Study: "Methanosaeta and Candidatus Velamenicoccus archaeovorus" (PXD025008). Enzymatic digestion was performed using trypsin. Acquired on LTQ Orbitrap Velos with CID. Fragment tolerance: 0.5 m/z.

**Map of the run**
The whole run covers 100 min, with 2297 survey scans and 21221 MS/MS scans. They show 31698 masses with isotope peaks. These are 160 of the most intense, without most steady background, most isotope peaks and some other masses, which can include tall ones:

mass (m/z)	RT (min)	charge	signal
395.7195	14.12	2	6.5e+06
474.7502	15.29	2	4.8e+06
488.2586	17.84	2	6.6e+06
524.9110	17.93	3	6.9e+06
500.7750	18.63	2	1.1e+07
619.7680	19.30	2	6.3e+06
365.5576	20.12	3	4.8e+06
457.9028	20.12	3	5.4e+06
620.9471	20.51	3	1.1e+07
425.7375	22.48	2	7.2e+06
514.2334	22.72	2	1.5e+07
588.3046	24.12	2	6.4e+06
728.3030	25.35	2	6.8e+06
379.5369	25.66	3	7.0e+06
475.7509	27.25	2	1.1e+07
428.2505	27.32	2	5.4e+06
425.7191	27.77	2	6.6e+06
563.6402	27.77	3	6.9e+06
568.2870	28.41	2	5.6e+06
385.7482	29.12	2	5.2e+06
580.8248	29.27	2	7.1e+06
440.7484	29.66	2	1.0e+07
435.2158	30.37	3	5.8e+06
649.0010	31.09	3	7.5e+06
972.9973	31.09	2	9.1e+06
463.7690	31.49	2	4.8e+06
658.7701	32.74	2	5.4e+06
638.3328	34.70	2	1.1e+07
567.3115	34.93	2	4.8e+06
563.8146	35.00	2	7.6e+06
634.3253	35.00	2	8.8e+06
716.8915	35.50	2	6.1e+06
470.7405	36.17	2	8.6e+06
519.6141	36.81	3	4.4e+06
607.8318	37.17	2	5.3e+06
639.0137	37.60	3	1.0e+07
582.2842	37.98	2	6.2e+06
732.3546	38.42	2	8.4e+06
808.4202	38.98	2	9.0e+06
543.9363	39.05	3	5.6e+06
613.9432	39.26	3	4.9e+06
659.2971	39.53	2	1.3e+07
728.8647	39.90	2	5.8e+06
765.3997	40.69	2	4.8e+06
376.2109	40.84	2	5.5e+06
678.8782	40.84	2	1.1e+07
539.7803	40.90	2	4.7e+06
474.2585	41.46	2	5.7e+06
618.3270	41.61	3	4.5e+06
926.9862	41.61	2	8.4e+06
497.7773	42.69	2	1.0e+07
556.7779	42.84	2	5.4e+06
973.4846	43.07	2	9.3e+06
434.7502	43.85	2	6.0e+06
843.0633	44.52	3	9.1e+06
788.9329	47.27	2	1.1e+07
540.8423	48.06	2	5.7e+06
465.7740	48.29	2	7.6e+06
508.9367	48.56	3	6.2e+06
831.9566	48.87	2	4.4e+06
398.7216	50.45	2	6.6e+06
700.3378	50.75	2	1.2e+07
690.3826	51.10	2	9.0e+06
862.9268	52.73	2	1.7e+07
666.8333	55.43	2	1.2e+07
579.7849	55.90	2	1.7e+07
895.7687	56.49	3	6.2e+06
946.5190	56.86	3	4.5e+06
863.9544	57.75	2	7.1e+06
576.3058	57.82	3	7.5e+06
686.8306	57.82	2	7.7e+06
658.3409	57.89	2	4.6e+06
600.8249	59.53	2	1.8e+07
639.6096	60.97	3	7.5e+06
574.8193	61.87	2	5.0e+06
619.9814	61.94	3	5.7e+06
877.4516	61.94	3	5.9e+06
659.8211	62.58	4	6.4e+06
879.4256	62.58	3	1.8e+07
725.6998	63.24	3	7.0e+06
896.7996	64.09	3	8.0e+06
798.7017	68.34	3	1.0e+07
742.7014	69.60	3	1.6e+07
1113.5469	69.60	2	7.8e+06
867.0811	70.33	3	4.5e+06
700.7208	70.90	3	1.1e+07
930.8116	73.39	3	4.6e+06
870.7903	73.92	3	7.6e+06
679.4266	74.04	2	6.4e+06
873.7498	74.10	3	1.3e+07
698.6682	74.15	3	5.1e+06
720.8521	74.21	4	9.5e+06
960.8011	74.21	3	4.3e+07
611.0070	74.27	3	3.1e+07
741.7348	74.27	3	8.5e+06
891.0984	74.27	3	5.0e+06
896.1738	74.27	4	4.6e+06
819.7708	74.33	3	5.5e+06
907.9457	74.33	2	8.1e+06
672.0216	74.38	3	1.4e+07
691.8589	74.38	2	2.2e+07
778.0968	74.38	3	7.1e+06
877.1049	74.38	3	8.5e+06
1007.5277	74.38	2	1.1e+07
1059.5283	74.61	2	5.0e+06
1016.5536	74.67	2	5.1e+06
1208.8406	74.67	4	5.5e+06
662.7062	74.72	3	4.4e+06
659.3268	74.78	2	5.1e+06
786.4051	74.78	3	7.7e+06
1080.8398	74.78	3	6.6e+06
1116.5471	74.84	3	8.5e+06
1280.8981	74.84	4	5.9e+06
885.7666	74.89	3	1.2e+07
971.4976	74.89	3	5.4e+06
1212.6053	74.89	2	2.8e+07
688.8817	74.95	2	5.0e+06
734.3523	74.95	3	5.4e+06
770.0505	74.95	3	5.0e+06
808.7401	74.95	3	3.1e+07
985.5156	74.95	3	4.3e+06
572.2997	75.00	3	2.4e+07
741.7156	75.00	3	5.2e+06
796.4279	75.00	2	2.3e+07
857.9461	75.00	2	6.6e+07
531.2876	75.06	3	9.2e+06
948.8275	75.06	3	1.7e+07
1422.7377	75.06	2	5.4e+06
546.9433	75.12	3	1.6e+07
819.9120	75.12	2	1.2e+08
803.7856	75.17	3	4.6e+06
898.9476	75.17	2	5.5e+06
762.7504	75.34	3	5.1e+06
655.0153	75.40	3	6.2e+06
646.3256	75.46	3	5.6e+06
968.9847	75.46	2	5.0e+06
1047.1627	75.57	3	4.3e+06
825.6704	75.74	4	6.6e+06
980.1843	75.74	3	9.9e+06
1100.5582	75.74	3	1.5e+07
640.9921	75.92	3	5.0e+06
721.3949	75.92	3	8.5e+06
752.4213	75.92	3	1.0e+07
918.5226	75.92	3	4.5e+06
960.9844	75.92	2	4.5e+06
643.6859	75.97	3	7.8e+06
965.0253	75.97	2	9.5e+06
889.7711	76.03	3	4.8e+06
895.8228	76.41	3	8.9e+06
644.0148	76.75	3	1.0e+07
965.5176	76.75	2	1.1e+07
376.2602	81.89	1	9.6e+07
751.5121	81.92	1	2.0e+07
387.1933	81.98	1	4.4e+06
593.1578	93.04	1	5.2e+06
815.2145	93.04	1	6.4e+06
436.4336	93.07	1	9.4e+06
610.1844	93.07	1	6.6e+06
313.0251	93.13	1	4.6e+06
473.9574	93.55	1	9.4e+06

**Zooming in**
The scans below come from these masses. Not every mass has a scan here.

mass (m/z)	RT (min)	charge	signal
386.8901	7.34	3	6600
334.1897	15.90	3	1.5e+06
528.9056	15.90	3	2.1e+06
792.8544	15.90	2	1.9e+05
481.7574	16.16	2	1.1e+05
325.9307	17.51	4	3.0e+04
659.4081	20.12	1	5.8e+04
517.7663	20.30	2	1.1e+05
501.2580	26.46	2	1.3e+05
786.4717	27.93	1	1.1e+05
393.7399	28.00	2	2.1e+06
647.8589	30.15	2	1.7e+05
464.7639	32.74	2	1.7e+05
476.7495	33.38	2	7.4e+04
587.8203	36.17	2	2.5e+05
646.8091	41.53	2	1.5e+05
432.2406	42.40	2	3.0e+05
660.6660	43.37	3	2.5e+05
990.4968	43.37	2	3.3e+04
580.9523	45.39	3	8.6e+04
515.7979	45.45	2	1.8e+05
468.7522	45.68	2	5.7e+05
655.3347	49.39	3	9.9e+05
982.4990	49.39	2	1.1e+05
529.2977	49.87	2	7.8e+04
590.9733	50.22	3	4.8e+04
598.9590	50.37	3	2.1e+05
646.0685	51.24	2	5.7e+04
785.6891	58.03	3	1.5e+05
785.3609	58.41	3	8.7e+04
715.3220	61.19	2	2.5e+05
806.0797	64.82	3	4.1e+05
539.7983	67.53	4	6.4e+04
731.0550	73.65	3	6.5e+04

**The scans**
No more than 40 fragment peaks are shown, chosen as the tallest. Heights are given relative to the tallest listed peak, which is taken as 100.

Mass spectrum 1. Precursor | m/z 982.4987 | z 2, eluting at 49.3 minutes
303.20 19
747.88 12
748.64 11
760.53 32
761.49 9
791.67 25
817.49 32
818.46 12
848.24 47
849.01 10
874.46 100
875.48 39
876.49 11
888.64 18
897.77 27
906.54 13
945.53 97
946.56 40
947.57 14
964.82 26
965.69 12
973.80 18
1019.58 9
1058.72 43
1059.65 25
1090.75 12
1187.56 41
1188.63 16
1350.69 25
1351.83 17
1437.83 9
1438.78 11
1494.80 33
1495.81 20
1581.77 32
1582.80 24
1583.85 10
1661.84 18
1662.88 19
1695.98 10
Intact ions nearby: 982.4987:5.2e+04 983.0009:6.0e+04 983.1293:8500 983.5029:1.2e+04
Best hit: GLVLSGSYEIAGGPMGGDKR (99%)
Interpreted peaks: {"y9": 874.46, "y10": 945.53, "y17++": 848.24, "y11": 1058.72, "y12": 1187.56, "y10 isotope": 946.56, "y9 isotope": 875.48, "y15": 1494.80, "y8": 817.49, "y7": 760.53, "y16": 1581.77, "y18++": 897.77, "y11 isotope": 1059.65, "y13": 1350.69, "y16++": 791.67, "y16 isotope": 1582.80, "y15 isotope": 1495.81, "b18 isotope": 1662.88, "y2": 303.20, "precursor-H2O++": 973.80, "b18": 1661.84, "y18-H2O++ or b9-H2O": 888.64, "y13 isotope": 1351.83, "y12 isotope": 1188.63, "b9": 906.54, "y8 isotope": 818.46, "b11": 1090.75, "y15++": 747.88, "y14": 1437.83, "y7 isotope": 761.49, "b10": 1019.58}

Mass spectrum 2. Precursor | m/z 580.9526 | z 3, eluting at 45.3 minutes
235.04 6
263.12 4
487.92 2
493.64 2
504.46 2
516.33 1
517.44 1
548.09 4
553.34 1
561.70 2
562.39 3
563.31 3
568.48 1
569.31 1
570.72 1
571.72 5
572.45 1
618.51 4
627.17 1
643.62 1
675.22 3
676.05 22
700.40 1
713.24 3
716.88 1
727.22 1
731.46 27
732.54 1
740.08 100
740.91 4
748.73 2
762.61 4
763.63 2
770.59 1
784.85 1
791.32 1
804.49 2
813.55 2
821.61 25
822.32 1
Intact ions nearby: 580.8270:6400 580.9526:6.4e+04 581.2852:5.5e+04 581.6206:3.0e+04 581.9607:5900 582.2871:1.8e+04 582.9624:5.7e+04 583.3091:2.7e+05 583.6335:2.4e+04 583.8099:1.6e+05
Best hit: VYQDLDFEIERGEK (99%)
Interpreted peaks: {"y12++": 740.08, "y6": 731.46, "y13++": 821.61, "y11++": 676.05, "a2": 235.04, "y13+++": 548.09, "b2": 263.12, "y8++": 504.46, "y9++": 561.70, "y6 isotope": 732.54}

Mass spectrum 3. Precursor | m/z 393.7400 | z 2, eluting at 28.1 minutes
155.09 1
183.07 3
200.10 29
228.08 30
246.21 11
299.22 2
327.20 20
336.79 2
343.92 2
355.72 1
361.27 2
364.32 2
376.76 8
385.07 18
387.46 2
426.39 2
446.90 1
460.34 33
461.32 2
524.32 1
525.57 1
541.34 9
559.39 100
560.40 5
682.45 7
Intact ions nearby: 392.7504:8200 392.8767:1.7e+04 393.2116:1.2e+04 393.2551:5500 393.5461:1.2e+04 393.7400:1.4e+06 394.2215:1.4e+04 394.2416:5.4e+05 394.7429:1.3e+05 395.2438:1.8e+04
Best hit: NLVVDVK (99%)
Interpreted peaks: {"y5": 559.39, "y4": 460.34, "b2": 228.08, "a2": 200.10, "b3": 327.20, "precursor-H2O++": 385.07, "y2": 246.21, "b5": 541.34, "y5 isotope": 560.40, "y3": 361.27, "y6++": 336.79, "a3": 299.22, "y4 isotope": 461.32}

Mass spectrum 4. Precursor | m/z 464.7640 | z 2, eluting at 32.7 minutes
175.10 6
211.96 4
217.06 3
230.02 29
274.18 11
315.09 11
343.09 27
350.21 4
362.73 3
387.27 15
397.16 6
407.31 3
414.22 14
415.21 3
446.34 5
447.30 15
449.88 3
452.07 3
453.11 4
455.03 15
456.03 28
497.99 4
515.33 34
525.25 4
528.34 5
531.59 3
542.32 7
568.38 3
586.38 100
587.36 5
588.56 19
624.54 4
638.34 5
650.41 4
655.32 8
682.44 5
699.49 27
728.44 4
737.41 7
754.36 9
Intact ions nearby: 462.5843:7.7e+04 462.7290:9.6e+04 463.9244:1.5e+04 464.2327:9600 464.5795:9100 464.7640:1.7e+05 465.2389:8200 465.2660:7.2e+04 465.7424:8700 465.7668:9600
Best hit: DNIAQIVR (99%)
Interpreted peaks: {"y5": 586.38, "y4": 515.33, "b2": 230.02, "precursor-H2O++": 456.03, "y6": 699.49, "b3": 343.09, "y3": 387.27, "b4": 414.22, "y2": 274.18, "a3": 315.09, "b7": 754.36, "b6": 655.32, "b5": 542.32, "b7-NH3": 737.41, "y1": 175.10, "b4-NH3": 397.16, "y5 isotope": 587.36, "b6-NH3": 638.34, "y6-NH3": 682.44, "y6++": 350.21, "b5-NH3": 525.25, "y7++": 407.31, "y5-H2O": 568.38, "b4 isotope": 415.21}

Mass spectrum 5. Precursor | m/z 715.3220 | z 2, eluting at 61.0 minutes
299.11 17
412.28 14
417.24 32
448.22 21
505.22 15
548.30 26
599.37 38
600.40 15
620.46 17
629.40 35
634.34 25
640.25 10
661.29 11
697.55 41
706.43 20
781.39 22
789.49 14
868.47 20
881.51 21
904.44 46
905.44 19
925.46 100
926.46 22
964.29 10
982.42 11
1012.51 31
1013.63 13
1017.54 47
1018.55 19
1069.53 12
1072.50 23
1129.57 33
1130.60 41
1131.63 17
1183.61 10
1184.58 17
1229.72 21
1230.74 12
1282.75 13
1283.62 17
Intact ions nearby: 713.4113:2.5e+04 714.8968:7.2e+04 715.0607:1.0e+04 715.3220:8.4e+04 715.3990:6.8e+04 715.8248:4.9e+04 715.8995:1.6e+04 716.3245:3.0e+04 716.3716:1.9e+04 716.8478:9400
Best hit: GDQGFGSFWSDVK (99%)
Interpreted peaks: {"y8": 925.46, "y11++": 629.40, "y10": 1129.57, "y5": 634.34, "y9": 1072.50, "y6": 781.39, "y8 isotope": 926.46, "y4": 448.22, "precursor-H2O++": 706.43, "y7": 868.47, "b12": 1283.62, "b11": 1184.58, "y11-H2O++": 620.46, "b5": 505.22, "b10": 1069.53, "b9": 982.42}

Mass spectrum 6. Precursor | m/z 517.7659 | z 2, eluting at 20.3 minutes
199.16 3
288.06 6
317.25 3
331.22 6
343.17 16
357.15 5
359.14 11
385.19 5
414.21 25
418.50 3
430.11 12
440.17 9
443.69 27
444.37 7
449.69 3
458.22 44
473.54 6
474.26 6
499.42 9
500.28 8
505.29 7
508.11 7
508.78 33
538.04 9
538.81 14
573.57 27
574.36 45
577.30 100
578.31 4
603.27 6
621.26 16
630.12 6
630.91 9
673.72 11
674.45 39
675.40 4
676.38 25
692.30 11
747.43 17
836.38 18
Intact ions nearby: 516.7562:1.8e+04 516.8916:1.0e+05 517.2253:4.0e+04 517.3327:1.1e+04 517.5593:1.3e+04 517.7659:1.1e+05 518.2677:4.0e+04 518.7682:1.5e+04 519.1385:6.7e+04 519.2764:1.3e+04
Best hit: TGEAVYAPAR (99%)
Interpreted peaks: {"y5": 577.30, "b5": 458.22, "precursor-H2O++": 508.78, "y4": 414.21, "y6": 676.38, "y7": 747.43, "b6": 621.26, "y3": 343.17, "b4": 359.14, "b7": 692.30, "b5-H2O": 440.17, "a4": 331.22, "b3": 288.06, "b6-H2O": 603.27, "y5 isotope": 578.31}

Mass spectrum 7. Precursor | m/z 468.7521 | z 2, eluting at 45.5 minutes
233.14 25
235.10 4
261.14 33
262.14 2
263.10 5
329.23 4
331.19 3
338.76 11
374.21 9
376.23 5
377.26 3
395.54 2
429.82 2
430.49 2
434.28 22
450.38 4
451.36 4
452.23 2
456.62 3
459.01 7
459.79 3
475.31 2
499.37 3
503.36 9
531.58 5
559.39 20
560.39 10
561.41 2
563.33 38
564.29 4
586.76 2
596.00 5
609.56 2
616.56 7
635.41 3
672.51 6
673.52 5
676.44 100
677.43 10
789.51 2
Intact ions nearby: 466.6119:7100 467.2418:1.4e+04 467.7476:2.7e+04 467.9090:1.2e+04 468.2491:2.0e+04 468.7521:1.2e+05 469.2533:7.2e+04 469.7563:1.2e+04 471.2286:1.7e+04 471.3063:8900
Best hit: FIIEGMAR (99%)
Interpreted peaks: {"y6": 676.44, "y5": 563.33, "b2": 261.14, "a2": 233.14, "y4": 434.28, "y6++": 338.76, "y6 isotope": 677.43, "b5": 560.39, "b4": 503.36, "b3": 374.21, "y5 isotope": 564.29, "y3": 377.26, "y7": 789.51, "b5 isotope": 561.41}

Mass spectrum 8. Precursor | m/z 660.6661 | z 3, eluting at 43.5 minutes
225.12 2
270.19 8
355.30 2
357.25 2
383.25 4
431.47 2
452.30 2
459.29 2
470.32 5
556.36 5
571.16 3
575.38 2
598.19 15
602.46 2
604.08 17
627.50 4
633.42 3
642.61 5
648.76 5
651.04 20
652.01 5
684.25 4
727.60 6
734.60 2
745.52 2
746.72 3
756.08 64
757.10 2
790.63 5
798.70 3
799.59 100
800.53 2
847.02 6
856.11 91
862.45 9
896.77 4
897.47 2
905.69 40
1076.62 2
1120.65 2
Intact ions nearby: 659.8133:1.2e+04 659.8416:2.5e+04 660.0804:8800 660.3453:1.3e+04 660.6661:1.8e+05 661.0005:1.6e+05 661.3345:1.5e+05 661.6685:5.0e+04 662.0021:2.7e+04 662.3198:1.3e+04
Compared with scan 1, the neutral mass is about 15.99 Da heavier. Shifted by that mass, divided by the ion's charge: that scan's y15++ to 756.08, y16++ to 799.59, y17++ to 856.11, y18++ to 905.69.
Best hit: GLVLSGSYEIAGGPM[+15.9949]GGDKR (90%)
Interpreted peaks: {"y16++": 799.59, "y17++": 856.11, "y15++": 756.08, "y18++": 905.69, "b14++": 651.04, "y18+++": 604.08, "y18-H2O+++": 598.19, "b3": 270.19, "y14++": 727.60, "y17-H2O++": 847.02, "b5": 470.32, "b4": 383.25, "y17+++": 571.16}

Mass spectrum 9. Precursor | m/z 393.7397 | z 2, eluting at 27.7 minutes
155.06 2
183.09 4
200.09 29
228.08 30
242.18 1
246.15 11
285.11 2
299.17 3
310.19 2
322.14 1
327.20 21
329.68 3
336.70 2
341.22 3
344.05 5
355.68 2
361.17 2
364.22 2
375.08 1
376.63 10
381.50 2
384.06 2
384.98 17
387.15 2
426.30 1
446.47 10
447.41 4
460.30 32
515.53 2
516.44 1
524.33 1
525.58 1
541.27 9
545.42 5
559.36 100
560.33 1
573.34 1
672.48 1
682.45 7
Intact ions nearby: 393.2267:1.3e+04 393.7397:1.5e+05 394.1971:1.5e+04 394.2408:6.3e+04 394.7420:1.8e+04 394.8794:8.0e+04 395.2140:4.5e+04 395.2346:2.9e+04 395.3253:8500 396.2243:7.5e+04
Same precursor as scan 3 and at about the same time. The peaks in common include that scan's b2, b3, b5, y2, y3, y4, y5 and y6++.
Best hit: NLVVDVK (99%)
Interpreted peaks: {"y5": 559.36, "y4": 460.30, "b2": 228.08, "a2": 200.09, "b3": 327.20, "precursor-H2O++": 384.98, "y2": 246.15, "b5": 541.27, "a3": 299.17, "y3": 361.17, "y6++": 336.70, "y5 isotope": 560.33}

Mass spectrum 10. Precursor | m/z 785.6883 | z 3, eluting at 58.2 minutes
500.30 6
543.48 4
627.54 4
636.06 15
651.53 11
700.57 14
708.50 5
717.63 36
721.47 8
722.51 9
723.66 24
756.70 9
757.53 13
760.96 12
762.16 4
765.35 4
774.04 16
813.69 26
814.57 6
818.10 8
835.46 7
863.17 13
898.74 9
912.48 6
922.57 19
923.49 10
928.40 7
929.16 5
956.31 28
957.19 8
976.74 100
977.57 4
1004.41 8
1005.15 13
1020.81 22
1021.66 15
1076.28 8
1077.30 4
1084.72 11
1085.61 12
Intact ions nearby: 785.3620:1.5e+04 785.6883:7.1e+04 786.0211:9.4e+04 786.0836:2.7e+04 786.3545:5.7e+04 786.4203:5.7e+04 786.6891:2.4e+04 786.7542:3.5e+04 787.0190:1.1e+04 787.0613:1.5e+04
Best hit: ADQEDAVIIFDHN[+0.9840]ESQYGFR (75%); ADQEDAVIIFDHNESQ[+0.9840]YGFR (5%); ADQ[+0.9840]EDAVIIFDHNESQYGFR (5%)
The fragments leave the site open.
Interpreted peaks (best match): {"y16++": 956.31, "y13++": 813.69, "y17++": 1020.81, "y12++ or y6": 757.53, "y10++": 627.54}

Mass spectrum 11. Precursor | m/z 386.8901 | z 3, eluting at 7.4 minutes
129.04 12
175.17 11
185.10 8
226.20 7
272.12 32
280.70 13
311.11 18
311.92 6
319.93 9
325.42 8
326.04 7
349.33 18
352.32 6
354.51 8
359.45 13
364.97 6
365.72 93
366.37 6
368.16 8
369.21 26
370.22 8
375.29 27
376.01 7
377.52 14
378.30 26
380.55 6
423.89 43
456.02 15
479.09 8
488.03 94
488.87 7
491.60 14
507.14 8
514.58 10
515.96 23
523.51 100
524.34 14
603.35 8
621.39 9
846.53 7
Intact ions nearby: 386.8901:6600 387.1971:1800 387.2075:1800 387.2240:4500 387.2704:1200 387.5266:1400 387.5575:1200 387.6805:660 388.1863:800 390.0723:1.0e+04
Best hit: IAKPKPETM[+15.9949]K (99%)
Interpreted peaks: {"y9++": 523.51, "y8++": 488.03, "y7++": 423.89, "y6++": 375.29, "y5++": 311.11, "y9+++": 349.33, "y1-H2O": 129.04, "y5": 621.39, "b2": 185.10, "b9++ or y4-NH3": 507.14, "y7": 846.53, "y6-H2O++": 366.37}

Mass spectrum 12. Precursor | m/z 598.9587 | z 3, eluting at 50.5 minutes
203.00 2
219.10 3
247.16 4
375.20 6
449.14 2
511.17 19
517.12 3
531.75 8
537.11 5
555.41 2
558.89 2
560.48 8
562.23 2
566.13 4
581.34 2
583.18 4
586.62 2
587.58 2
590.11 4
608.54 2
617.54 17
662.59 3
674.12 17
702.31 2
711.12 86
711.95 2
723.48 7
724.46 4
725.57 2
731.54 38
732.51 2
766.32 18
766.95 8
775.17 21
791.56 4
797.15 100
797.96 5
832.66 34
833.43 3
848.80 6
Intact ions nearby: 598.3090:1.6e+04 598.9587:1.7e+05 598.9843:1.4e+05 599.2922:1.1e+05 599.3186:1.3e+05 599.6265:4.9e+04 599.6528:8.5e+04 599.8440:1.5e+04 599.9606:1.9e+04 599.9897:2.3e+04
Best hit: no confident match

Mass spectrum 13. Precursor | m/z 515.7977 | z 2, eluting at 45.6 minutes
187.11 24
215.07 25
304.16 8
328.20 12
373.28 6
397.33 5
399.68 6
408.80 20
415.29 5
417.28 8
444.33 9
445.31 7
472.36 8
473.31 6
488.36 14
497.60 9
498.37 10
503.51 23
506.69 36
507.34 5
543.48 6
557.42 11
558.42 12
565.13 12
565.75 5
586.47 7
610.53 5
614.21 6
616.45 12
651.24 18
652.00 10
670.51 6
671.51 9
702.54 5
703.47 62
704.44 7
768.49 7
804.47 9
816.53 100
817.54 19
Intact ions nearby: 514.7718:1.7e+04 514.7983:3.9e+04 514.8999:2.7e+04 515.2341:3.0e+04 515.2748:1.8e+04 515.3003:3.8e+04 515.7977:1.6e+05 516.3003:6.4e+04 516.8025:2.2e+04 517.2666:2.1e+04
Best hit: TLLSQALER (99%)
Interpreted peaks: {"y7": 816.53, "y6": 703.47, "precursor-H2O++": 506.69, "b2": 215.07, "a2": 187.11, "y7++": 408.80, "y7 isotope": 817.54, "y4": 488.36, "b3": 328.20, "y5": 616.45, "y3": 417.28, "y2": 304.16, "a6": 586.47, "y6 isotope": 704.44, "b5": 543.48, "b4-H2O": 397.33, "b4": 415.29}

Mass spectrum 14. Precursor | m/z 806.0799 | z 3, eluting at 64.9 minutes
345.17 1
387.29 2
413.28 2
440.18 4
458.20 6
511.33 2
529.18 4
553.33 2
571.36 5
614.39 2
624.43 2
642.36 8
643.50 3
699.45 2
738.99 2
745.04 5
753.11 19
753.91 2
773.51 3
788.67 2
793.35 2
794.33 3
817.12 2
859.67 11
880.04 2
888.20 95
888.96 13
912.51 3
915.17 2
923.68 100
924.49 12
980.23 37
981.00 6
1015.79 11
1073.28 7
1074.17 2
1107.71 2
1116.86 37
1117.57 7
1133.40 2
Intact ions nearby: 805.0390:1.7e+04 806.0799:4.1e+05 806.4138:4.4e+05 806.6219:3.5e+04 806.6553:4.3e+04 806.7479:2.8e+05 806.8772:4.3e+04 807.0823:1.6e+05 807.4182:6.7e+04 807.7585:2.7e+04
Best hit: AISDAIAGNVPEGFELKELEGEK (90%)
Interpreted peaks: {"y17++": 923.68, "y16++": 888.20, "y21++": 1116.86, "y18++": 980.23, "y13++": 753.11, "y15++": 859.67, "y19++": 1015.79, "b7": 642.36, "y20++": 1073.28, "b5": 458.20, "b6": 571.36, "b5-H2O": 440.18, "b7 isotope": 643.50, "b10": 912.51, "b6-H2O": 553.33}

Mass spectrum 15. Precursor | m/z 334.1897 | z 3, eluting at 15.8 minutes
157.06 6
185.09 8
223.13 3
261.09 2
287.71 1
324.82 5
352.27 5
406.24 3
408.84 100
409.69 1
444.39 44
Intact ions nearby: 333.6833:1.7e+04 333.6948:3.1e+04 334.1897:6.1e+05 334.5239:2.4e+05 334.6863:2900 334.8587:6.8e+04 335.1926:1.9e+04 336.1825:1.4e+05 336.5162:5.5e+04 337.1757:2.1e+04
Best hit: no confident match

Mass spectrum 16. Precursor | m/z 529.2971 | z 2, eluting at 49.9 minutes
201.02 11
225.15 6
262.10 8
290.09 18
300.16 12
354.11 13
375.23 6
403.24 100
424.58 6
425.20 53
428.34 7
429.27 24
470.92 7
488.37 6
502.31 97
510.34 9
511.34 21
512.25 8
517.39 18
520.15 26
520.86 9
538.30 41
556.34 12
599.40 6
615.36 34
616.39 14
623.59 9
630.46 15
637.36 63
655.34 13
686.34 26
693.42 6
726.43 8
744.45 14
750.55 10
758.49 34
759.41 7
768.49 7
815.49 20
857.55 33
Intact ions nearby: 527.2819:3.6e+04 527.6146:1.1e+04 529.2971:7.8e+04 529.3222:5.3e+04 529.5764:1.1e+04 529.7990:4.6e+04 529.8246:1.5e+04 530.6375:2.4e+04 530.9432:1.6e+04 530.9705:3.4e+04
Best hit: ELEALVLDR (99%)
Interpreted peaks: {"y3": 403.24, "y4": 502.31, "b6-H2O": 637.36, "b4-H2O": 425.20, "b5-H2O": 538.30, "y5": 615.36, "y6": 686.34, "precursor-H2O++": 520.15, "y7": 815.49, "y2": 290.09, "y5 isotope": 616.39, "b6": 655.34, "b3-H2O": 354.11, "b5": 556.34, "b7": 768.49, "b2-H2O": 225.15}

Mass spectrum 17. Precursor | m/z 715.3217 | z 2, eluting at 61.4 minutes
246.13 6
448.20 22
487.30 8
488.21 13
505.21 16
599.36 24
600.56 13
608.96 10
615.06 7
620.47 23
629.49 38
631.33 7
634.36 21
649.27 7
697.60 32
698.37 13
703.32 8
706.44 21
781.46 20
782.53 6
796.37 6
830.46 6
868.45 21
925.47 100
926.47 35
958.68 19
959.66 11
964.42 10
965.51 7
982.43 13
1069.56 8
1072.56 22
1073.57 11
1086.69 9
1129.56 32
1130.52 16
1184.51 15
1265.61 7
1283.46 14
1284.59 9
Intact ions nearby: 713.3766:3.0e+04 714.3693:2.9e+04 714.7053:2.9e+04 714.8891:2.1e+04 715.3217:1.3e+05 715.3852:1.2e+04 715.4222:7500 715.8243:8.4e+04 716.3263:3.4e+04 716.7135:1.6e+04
Same precursor as scan 5 and at about the same time. Shared peaks include that scan's y4, y5, y6, y7, y8, y9, y10 and y11++.
Best hit: GDQGFGSFWSDVK (99%)
Interpreted peaks: {"y8": 925.47, "y11++": 629.49, "y8 isotope": 926.47, "y10": 1129.56, "y11-H2O++": 620.47, "y4": 448.20, "y9": 1072.56, "y5": 634.36, "y7": 868.45, "precursor-H2O++": 706.44, "y6": 781.46, "y10 isotope": 1130.52, "b5": 505.21, "b11": 1184.51, "b12": 1283.46, "b9": 982.43, "b5-NH3": 488.21, "y9 isotope": 1073.57, "b9-H2O": 964.42, "b12 isotope": 1284.59, "b5-H2O": 487.30, "b10": 1069.56, "b7-H2O": 631.33, "b7": 649.27, "b12-H2O": 1265.61, "b8": 796.37, "y6 isotope": 782.53, "y2": 246.13}

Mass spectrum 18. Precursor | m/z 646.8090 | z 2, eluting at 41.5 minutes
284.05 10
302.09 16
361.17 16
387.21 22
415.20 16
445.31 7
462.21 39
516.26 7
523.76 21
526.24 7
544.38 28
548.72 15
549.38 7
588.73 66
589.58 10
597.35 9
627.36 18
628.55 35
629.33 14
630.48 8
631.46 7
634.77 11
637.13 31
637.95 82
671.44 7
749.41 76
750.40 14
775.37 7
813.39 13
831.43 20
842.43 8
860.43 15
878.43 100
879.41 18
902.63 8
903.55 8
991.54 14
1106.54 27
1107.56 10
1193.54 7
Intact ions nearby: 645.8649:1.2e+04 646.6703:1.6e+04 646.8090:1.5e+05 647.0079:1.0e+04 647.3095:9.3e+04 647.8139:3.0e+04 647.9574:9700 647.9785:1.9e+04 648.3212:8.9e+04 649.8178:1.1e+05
Best hit: VSDIETWTADR (99%)
Interpreted peaks: {"y7": 878.43, "precursor-H2O++": 637.95, "y6": 749.41, "y4": 462.21, "b5": 544.38, "y9": 1106.54, "a4": 387.21, "b7": 831.43, "y7 isotope": 879.41, "b6-H2O": 627.36, "y3": 361.17, "b4": 415.20, "b3": 302.09, "y7-H2O": 860.43, "y6 isotope": 750.40, "y8": 991.54, "b7-H2O": 813.39, "b3-H2O": 284.05, "y9 isotope": 1107.56, "y10++": 597.35, "b5-H2O": 526.24, "y4-NH3": 445.31, "y10": 1193.54, "a5": 516.26}

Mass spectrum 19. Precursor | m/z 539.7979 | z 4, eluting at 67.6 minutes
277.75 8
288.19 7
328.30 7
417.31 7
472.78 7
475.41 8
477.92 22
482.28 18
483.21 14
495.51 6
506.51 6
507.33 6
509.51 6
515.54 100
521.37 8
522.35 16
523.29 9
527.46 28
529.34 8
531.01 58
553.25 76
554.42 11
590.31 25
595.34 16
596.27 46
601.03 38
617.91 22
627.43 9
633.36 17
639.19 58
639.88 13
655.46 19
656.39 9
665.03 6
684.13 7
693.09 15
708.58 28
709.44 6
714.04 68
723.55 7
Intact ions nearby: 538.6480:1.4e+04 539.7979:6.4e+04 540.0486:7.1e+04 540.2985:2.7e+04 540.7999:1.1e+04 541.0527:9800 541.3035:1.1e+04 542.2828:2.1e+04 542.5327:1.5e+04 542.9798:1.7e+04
Best hit: QIEEIKSQFVSLVTHELR (99%)
Interpreted peaks: {"y13+++": 515.54, "y14+++": 553.25, "y16+++": 639.19, "y15+++ or b5-NH3": 596.27, "y10++": 601.03, "y12++": 708.58, "y9++": 527.46, "y8++": 477.92, "y5": 655.46, "b4-H2O": 482.28, "b5-H2O": 595.34, "b12-H2O++": 693.09, "y5 isotope": 656.39, "y4++": 277.75, "y2": 288.19, "y5++": 328.30, "y12+++": 472.78, "y3": 417.31, "y11++": 665.03}

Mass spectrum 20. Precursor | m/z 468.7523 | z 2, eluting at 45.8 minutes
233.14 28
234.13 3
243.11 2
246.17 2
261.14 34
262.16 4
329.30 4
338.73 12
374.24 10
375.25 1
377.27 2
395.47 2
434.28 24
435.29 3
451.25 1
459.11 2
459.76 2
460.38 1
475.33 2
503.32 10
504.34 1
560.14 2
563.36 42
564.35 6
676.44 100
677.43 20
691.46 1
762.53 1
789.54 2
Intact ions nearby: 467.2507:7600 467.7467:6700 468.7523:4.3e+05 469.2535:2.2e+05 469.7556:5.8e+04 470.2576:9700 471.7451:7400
The same precursor as scan 7 and at about the same time. The peaks in common include that scan's b3, b4, y3, y4, y5, y6, y6++ and y7.
Best hit: FIIEGMAR (99%)
Interpreted peaks: {"y6": 676.44, "y5": 563.36, "b2": 261.14, "a2": 233.14, "y4": 434.28, "y6 isotope": 677.43, "y6++": 338.73, "b3": 374.24, "b4": 503.32, "y5 isotope": 564.35, "y4 isotope": 435.29, "y3": 377.27, "y7": 789.54, "b3 isotope": 375.25, "b4 isotope": 504.34}

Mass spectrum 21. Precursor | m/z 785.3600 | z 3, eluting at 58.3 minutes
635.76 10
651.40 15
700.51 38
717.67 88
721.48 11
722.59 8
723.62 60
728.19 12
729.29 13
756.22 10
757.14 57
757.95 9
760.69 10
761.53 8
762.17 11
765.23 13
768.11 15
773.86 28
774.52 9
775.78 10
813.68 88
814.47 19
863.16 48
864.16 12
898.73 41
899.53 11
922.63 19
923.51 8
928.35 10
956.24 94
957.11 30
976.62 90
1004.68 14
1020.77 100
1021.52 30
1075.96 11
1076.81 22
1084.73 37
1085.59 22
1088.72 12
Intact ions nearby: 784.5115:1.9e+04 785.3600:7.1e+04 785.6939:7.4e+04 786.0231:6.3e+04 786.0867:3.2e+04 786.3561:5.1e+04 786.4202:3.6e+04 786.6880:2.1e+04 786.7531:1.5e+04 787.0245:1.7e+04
Best hit: ADQEDAVIIFDHNESQYGFR (90%)
Interpreted peaks: {"y17++": 1020.77, "y16++": 956.24, "y13++": 813.68, "y18+++": 723.62, "y12++ or y6": 757.14, "y14++": 863.16, "y15++": 898.73, "y11++": 700.51, "y18++": 1084.73, "b7": 729.29}

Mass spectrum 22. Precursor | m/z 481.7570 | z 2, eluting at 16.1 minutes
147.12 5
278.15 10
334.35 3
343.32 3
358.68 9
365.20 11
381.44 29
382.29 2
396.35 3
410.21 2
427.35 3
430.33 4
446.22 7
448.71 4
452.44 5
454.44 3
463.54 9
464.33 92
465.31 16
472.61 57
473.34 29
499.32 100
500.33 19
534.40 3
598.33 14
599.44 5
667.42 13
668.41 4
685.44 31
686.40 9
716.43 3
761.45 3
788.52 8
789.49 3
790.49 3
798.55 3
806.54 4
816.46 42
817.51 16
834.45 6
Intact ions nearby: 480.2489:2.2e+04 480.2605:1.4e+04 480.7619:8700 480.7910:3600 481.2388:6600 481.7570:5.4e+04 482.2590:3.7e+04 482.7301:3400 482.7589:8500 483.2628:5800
Best hit: RAGVDVSMK (99%)
Interpreted peaks: {"b5": 499.32, "y4": 464.33, "precursor-H2O++": 472.61, "b8": 816.46, "b7": 685.44, "b5 isotope": 500.33, "y4 isotope": 465.31, "b8 isotope": 817.51, "b6": 598.33, "b7-H2O": 667.42, "y3": 365.20, "y2": 278.15, "b7 isotope": 686.40, "y8-H2O or a8": 788.52, "y4-H2O": 446.22, "y1": 147.12, "b6 isotope": 599.44, "y8": 806.54, "b8-H2O": 798.55}

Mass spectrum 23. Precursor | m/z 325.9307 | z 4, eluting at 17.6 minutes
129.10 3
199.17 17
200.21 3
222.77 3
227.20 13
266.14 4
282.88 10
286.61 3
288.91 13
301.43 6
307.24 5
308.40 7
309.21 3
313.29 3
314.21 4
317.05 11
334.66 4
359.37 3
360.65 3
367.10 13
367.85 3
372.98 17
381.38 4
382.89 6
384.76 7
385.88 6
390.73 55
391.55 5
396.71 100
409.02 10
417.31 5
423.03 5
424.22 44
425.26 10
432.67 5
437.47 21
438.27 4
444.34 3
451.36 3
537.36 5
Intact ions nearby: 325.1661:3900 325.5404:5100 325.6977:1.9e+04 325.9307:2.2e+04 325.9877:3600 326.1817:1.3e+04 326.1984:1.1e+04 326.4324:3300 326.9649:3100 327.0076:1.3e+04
Best hit: IADHPVHSPSLK (99%)
Interpreted peaks: {"y11+++": 396.71, "y10+++": 372.98, "y8+++": 288.91, "b6++": 317.05, "y4": 444.34}

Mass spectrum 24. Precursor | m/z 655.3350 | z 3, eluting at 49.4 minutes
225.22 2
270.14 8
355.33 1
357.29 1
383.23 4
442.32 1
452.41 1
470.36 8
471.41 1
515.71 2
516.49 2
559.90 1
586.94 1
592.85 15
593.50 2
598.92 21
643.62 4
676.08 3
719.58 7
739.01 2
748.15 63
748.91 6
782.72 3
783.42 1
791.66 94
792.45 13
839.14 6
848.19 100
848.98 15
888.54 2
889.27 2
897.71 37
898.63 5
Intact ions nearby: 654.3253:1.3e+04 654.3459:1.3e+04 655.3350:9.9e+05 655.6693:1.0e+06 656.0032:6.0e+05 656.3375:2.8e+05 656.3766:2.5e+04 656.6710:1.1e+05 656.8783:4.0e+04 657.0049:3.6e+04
Same neutral mass as scan 1, at another charge and at about the same time. The peaks in common include scan 1's y15++, y16++, y17++ and y18++.
Best hit: GLVLSGSYEIAGGPMGGDKR (90%)
Interpreted peaks: {"y17++": 848.19, "y16++": 791.66, "y15++": 748.15, "y18++": 897.71, "y18+++": 598.92, "y18-H2O+++": 592.85, "b3": 270.14, "b5": 470.36, "y14++": 719.58, "b4": 383.23, "y13++": 676.08, "b5 isotope": 471.41}

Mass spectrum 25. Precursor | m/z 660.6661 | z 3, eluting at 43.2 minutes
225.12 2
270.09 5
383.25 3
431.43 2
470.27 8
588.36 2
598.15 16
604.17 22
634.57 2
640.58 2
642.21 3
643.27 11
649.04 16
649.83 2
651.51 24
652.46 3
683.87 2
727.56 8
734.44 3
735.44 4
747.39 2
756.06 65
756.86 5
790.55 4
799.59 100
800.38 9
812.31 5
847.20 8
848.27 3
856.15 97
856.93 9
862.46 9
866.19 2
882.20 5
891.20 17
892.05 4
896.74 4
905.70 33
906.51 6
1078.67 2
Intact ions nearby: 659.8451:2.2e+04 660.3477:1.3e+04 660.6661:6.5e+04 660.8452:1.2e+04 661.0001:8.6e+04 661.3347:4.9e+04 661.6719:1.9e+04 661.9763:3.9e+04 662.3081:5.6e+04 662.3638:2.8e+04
Same precursor as scan 8 and at about the same time. Shared peaks include that scan's b5, b14++, y14++, y15++, y16++, y17++, y18++ and y18+++.
Best hit: GLVLSGSYEIAGGPM[+15.9949]GGDKR (90%)
Interpreted peaks: {"y16++": 799.59, "y17++": 856.15, "y15++": 756.06, "y18++": 905.70, "b14++": 651.51, "y18+++": 604.17, "y18-H2O+++": 598.15, "b5": 470.27, "y14++": 727.56, "b3": 270.09, "y16-H2O++": 790.55, "b4": 383.25, "y13++": 683.87}

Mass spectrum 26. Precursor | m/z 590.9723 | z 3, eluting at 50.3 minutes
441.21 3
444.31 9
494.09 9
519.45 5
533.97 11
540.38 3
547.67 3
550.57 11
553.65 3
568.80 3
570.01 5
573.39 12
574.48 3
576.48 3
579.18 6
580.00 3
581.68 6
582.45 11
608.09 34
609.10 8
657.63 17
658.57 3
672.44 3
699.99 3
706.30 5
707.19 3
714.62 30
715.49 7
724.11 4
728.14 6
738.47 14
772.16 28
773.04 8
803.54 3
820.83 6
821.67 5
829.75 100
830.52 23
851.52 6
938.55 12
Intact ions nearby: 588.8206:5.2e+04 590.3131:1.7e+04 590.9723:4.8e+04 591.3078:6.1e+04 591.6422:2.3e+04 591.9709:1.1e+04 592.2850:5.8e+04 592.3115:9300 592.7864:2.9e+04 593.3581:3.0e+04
Best hit: LN[+0.9840]DNVDIVGMRPEIGK (65%); LNDN[+0.9840]VDIVGMRPEIGK (30%)
The fragments leave the site open.
Interpreted peaks (best match): {"y15++": 829.75, "y11++": 608.09, "y13++": 714.62, "y14++": 772.16, "y12++": 657.63, "y10++": 550.57, "y8++": 444.31, "y9++": 494.09, "b4-NH3": 441.21, "b6": 672.44}

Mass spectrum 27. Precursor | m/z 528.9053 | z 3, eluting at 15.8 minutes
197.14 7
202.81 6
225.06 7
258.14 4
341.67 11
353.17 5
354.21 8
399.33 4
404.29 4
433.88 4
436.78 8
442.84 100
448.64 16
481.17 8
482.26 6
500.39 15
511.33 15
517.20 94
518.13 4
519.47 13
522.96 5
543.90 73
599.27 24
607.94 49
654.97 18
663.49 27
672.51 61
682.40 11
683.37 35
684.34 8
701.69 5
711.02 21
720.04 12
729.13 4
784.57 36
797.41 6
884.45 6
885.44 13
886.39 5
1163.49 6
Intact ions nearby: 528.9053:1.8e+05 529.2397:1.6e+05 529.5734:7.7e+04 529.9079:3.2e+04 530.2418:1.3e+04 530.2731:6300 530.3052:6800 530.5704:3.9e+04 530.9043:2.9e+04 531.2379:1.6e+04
Best hit: QIEQSDSDYDKEK (99%)
Interpreted peaks: {"y7++": 442.84, "y9++": 543.90, "y11++": 672.51, "y10++": 607.94, "b6-H2O": 683.37, "y11-H2O++": 663.49, "b12-H2O++": 711.02, "y11+++": 448.64, "y8++": 500.39, "b8-H2O": 885.44, "y4": 519.47, "b12++ or y12-H2O++": 720.04, "y5": 682.40, "y5++": 341.67, "b3-NH3": 354.21, "b6-H2O isotope": 684.34, "b4-H2O": 481.17, "b2-NH3": 225.06, "y6": 797.41, "y7": 884.45, "y3++": 202.81, "b10-H2O": 1163.49, "precursor-H2O+++": 522.96, "b3-H2O": 353.17, "y2-H2O": 258.14, "y12++": 729.13, "y3": 404.29, "y7-H2O++": 433.88, "y6++": 399.33}

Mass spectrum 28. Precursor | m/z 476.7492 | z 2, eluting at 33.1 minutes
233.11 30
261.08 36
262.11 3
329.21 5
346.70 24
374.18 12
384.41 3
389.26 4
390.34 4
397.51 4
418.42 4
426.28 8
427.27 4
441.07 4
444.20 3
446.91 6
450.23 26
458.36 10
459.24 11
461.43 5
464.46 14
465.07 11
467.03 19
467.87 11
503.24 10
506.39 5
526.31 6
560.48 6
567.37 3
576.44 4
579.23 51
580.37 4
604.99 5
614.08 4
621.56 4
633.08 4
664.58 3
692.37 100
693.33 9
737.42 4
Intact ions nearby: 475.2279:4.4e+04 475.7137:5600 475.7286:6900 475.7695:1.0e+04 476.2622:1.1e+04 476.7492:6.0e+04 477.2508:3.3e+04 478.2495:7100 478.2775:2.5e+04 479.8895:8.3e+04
Compared with scan 20, this peptide measures about 15.99 Da heavier. Shared peaks include that scan's b2, b3 and b4. Shifted by that mass, divided by the ion's charge: that scan's y4 to 450.23, y5 to 579.23, y6 to 692.37, y6++ to 346.70.
Best hit: FIIEGM[+15.9949]AR (99%)
Interpreted peaks: {"y6": 692.37, "y5": 579.23, "b2": 261.08, "a2": 233.11, "y4": 450.23, "y6++": 346.70, "b3": 374.18, "b4": 503.24, "y6 isotope": 693.33, "y5 isotope": 580.37}

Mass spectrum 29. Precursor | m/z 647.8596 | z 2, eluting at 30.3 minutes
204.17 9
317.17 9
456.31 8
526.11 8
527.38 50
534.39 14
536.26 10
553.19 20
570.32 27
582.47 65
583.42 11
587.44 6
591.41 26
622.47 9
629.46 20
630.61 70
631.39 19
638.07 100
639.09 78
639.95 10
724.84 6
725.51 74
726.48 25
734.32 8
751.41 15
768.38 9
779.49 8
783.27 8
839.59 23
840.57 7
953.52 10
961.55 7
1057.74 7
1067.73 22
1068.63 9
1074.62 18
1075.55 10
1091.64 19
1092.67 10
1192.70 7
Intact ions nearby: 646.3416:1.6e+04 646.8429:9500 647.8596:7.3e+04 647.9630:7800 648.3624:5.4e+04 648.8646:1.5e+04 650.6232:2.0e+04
Best hit: INNNNPTPLLGK (99%)
Interpreted peaks: {"y7": 725.51, "y11-H2O++": 582.47, "y5": 527.38, "b5": 570.32, "y11++": 591.41, "y7 isotope": 726.48, "y8": 839.59, "y10": 1067.73, "b5-NH3": 553.19, "b10": 1091.64, "b10-NH3": 1074.62, "b7-NH3": 751.41, "y10++": 534.39, "b10 isotope": 1092.67, "y9": 953.52, "b10-NH3 isotope": 1075.55, "y2": 204.17, "b7": 768.38, "y3": 317.17, "y10 isotope": 1068.63, "b4": 456.31, "b9-NH3": 961.55, "y8 isotope": 840.57}

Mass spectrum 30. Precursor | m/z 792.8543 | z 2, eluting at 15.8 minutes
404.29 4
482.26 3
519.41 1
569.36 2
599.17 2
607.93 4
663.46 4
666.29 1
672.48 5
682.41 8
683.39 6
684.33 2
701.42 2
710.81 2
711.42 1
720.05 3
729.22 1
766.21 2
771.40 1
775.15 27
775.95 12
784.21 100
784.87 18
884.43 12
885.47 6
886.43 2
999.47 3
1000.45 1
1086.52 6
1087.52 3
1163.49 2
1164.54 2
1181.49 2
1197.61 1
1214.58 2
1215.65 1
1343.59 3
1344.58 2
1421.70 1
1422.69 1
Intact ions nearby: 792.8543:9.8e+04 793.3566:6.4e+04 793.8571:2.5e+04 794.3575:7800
The same neutral mass as scan 27, in a different charge state and at about the same time. Recurring here: that scan's y3, y5, y7, y10++ and y11++.
Best hit: QIEQSDSDYDKEK (99%)
Interpreted peaks: {"precursor-H2O++": 784.21, "y7": 884.43, "y5": 682.41, "y9": 1086.52, "y11++": 672.48, "y10++": 607.93, "y3": 404.29, "y11-H2O++": 663.46, "y11": 1343.59, "y9 isotope": 1087.52, "y8": 999.47, "b4-NH3": 482.26, "y11 isotope": 1344.58, "b6": 701.42, "b10-H2O": 1163.49, "b10": 1181.49, "y8 isotope": 1000.45, "b7-NH3": 771.40}

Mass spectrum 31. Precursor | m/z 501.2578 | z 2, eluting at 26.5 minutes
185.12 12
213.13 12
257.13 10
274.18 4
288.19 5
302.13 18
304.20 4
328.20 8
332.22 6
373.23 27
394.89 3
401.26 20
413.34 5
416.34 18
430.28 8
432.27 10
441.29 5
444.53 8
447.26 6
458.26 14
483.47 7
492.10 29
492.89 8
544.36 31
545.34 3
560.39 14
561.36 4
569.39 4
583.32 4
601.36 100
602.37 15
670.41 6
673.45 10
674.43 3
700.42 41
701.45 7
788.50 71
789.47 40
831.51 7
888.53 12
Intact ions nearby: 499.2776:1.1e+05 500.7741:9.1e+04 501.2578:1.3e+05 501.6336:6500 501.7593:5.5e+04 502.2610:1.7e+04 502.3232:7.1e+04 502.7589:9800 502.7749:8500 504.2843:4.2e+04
Best hit: IGMVGPN[+0.9840]GAGK (99%)
Interpreted peaks: {"y7": 601.36, "y8": 700.42, "y6": 544.36, "precursor-H2O++": 492.10, "a4": 373.23, "b4": 401.26, "b3": 302.13, "y9++": 416.34, "y7 isotope": 602.37, "b5": 458.26, "y10": 888.53, "y3-H2O": 257.13, "y9": 831.51, "y8 isotope": 701.45, "y5": 447.26, "b7": 670.41, "y4": 332.22, "b5-NH3": 441.29, "a3": 274.18, "y7-H2O": 583.32, "y6 isotope": 545.34}

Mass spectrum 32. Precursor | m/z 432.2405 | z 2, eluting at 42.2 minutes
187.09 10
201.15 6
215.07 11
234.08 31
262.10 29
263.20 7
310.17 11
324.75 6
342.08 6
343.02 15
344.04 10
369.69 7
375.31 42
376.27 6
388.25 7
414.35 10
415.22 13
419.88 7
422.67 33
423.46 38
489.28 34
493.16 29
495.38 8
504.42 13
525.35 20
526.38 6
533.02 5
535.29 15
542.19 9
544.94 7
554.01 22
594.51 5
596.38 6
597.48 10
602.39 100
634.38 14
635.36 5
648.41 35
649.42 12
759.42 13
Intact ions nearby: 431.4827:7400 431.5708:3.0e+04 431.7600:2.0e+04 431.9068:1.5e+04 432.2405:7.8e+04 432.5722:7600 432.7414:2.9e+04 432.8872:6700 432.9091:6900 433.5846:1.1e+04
Best hit: NFLNLSR (90%)
Interpreted peaks: {"y5": 602.39, "y3 or b3": 375.31, "precursor-H2O++": 423.46, "y4": 489.28, "a2": 234.08, "b2 or y2": 262.10}

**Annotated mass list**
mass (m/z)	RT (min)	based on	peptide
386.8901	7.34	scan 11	IAKPKPETM[+15.9949]K
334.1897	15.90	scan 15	unassigned
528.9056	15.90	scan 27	QIEQSDSDYDKEK
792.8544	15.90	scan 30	QIEQSDSDYDKEK
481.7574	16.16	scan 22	RAGVDVSMK
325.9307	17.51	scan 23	IADHPVHSPSLK
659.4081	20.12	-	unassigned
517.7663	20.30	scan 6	TGEAVYAPAR
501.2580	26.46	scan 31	IGMVGPN[+0.9840]GAGK
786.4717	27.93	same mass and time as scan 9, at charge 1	NLVVDVK
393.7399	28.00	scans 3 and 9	NLVVDVK
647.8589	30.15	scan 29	INNNNPTPLLGK
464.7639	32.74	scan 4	DNIAQIVR
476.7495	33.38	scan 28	FIIEGM[+15.9949]AR
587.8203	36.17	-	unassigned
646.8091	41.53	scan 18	VSDIETWTADR
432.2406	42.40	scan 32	NFLNLSR
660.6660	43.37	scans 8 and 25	GLVLSGSYEIAGGPM[+15.9949]GGDKR
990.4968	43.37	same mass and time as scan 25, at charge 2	GLVLSGSYEIAGGPM[+15.9949]GGDKR
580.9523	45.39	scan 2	VYQDLDFEIERGEK
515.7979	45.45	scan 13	TLLSQALER
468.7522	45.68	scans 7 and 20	FIIEGMAR
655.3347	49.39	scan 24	GLVLSGSYEIAGGPMGGDKR
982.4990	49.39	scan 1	GLVLSGSYEIAGGPMGGDKR
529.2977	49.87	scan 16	ELEALVLDR
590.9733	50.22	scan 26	LN[+0.9840]DNVDIVGMRPEIGK (site uncertain)
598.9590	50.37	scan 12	unassigned
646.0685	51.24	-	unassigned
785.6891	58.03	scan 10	ADQEDAVIIFDHN[+0.9840]ESQYGFR (site uncertain)
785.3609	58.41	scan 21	ADQEDAVIIFDHNESQYGFR
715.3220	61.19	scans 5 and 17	GDQGFGSFWSDVK
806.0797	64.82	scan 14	AISDAIAGNVPEGFELKELEGEK
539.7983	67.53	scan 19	QIEEIKSQFVSLVTHELR
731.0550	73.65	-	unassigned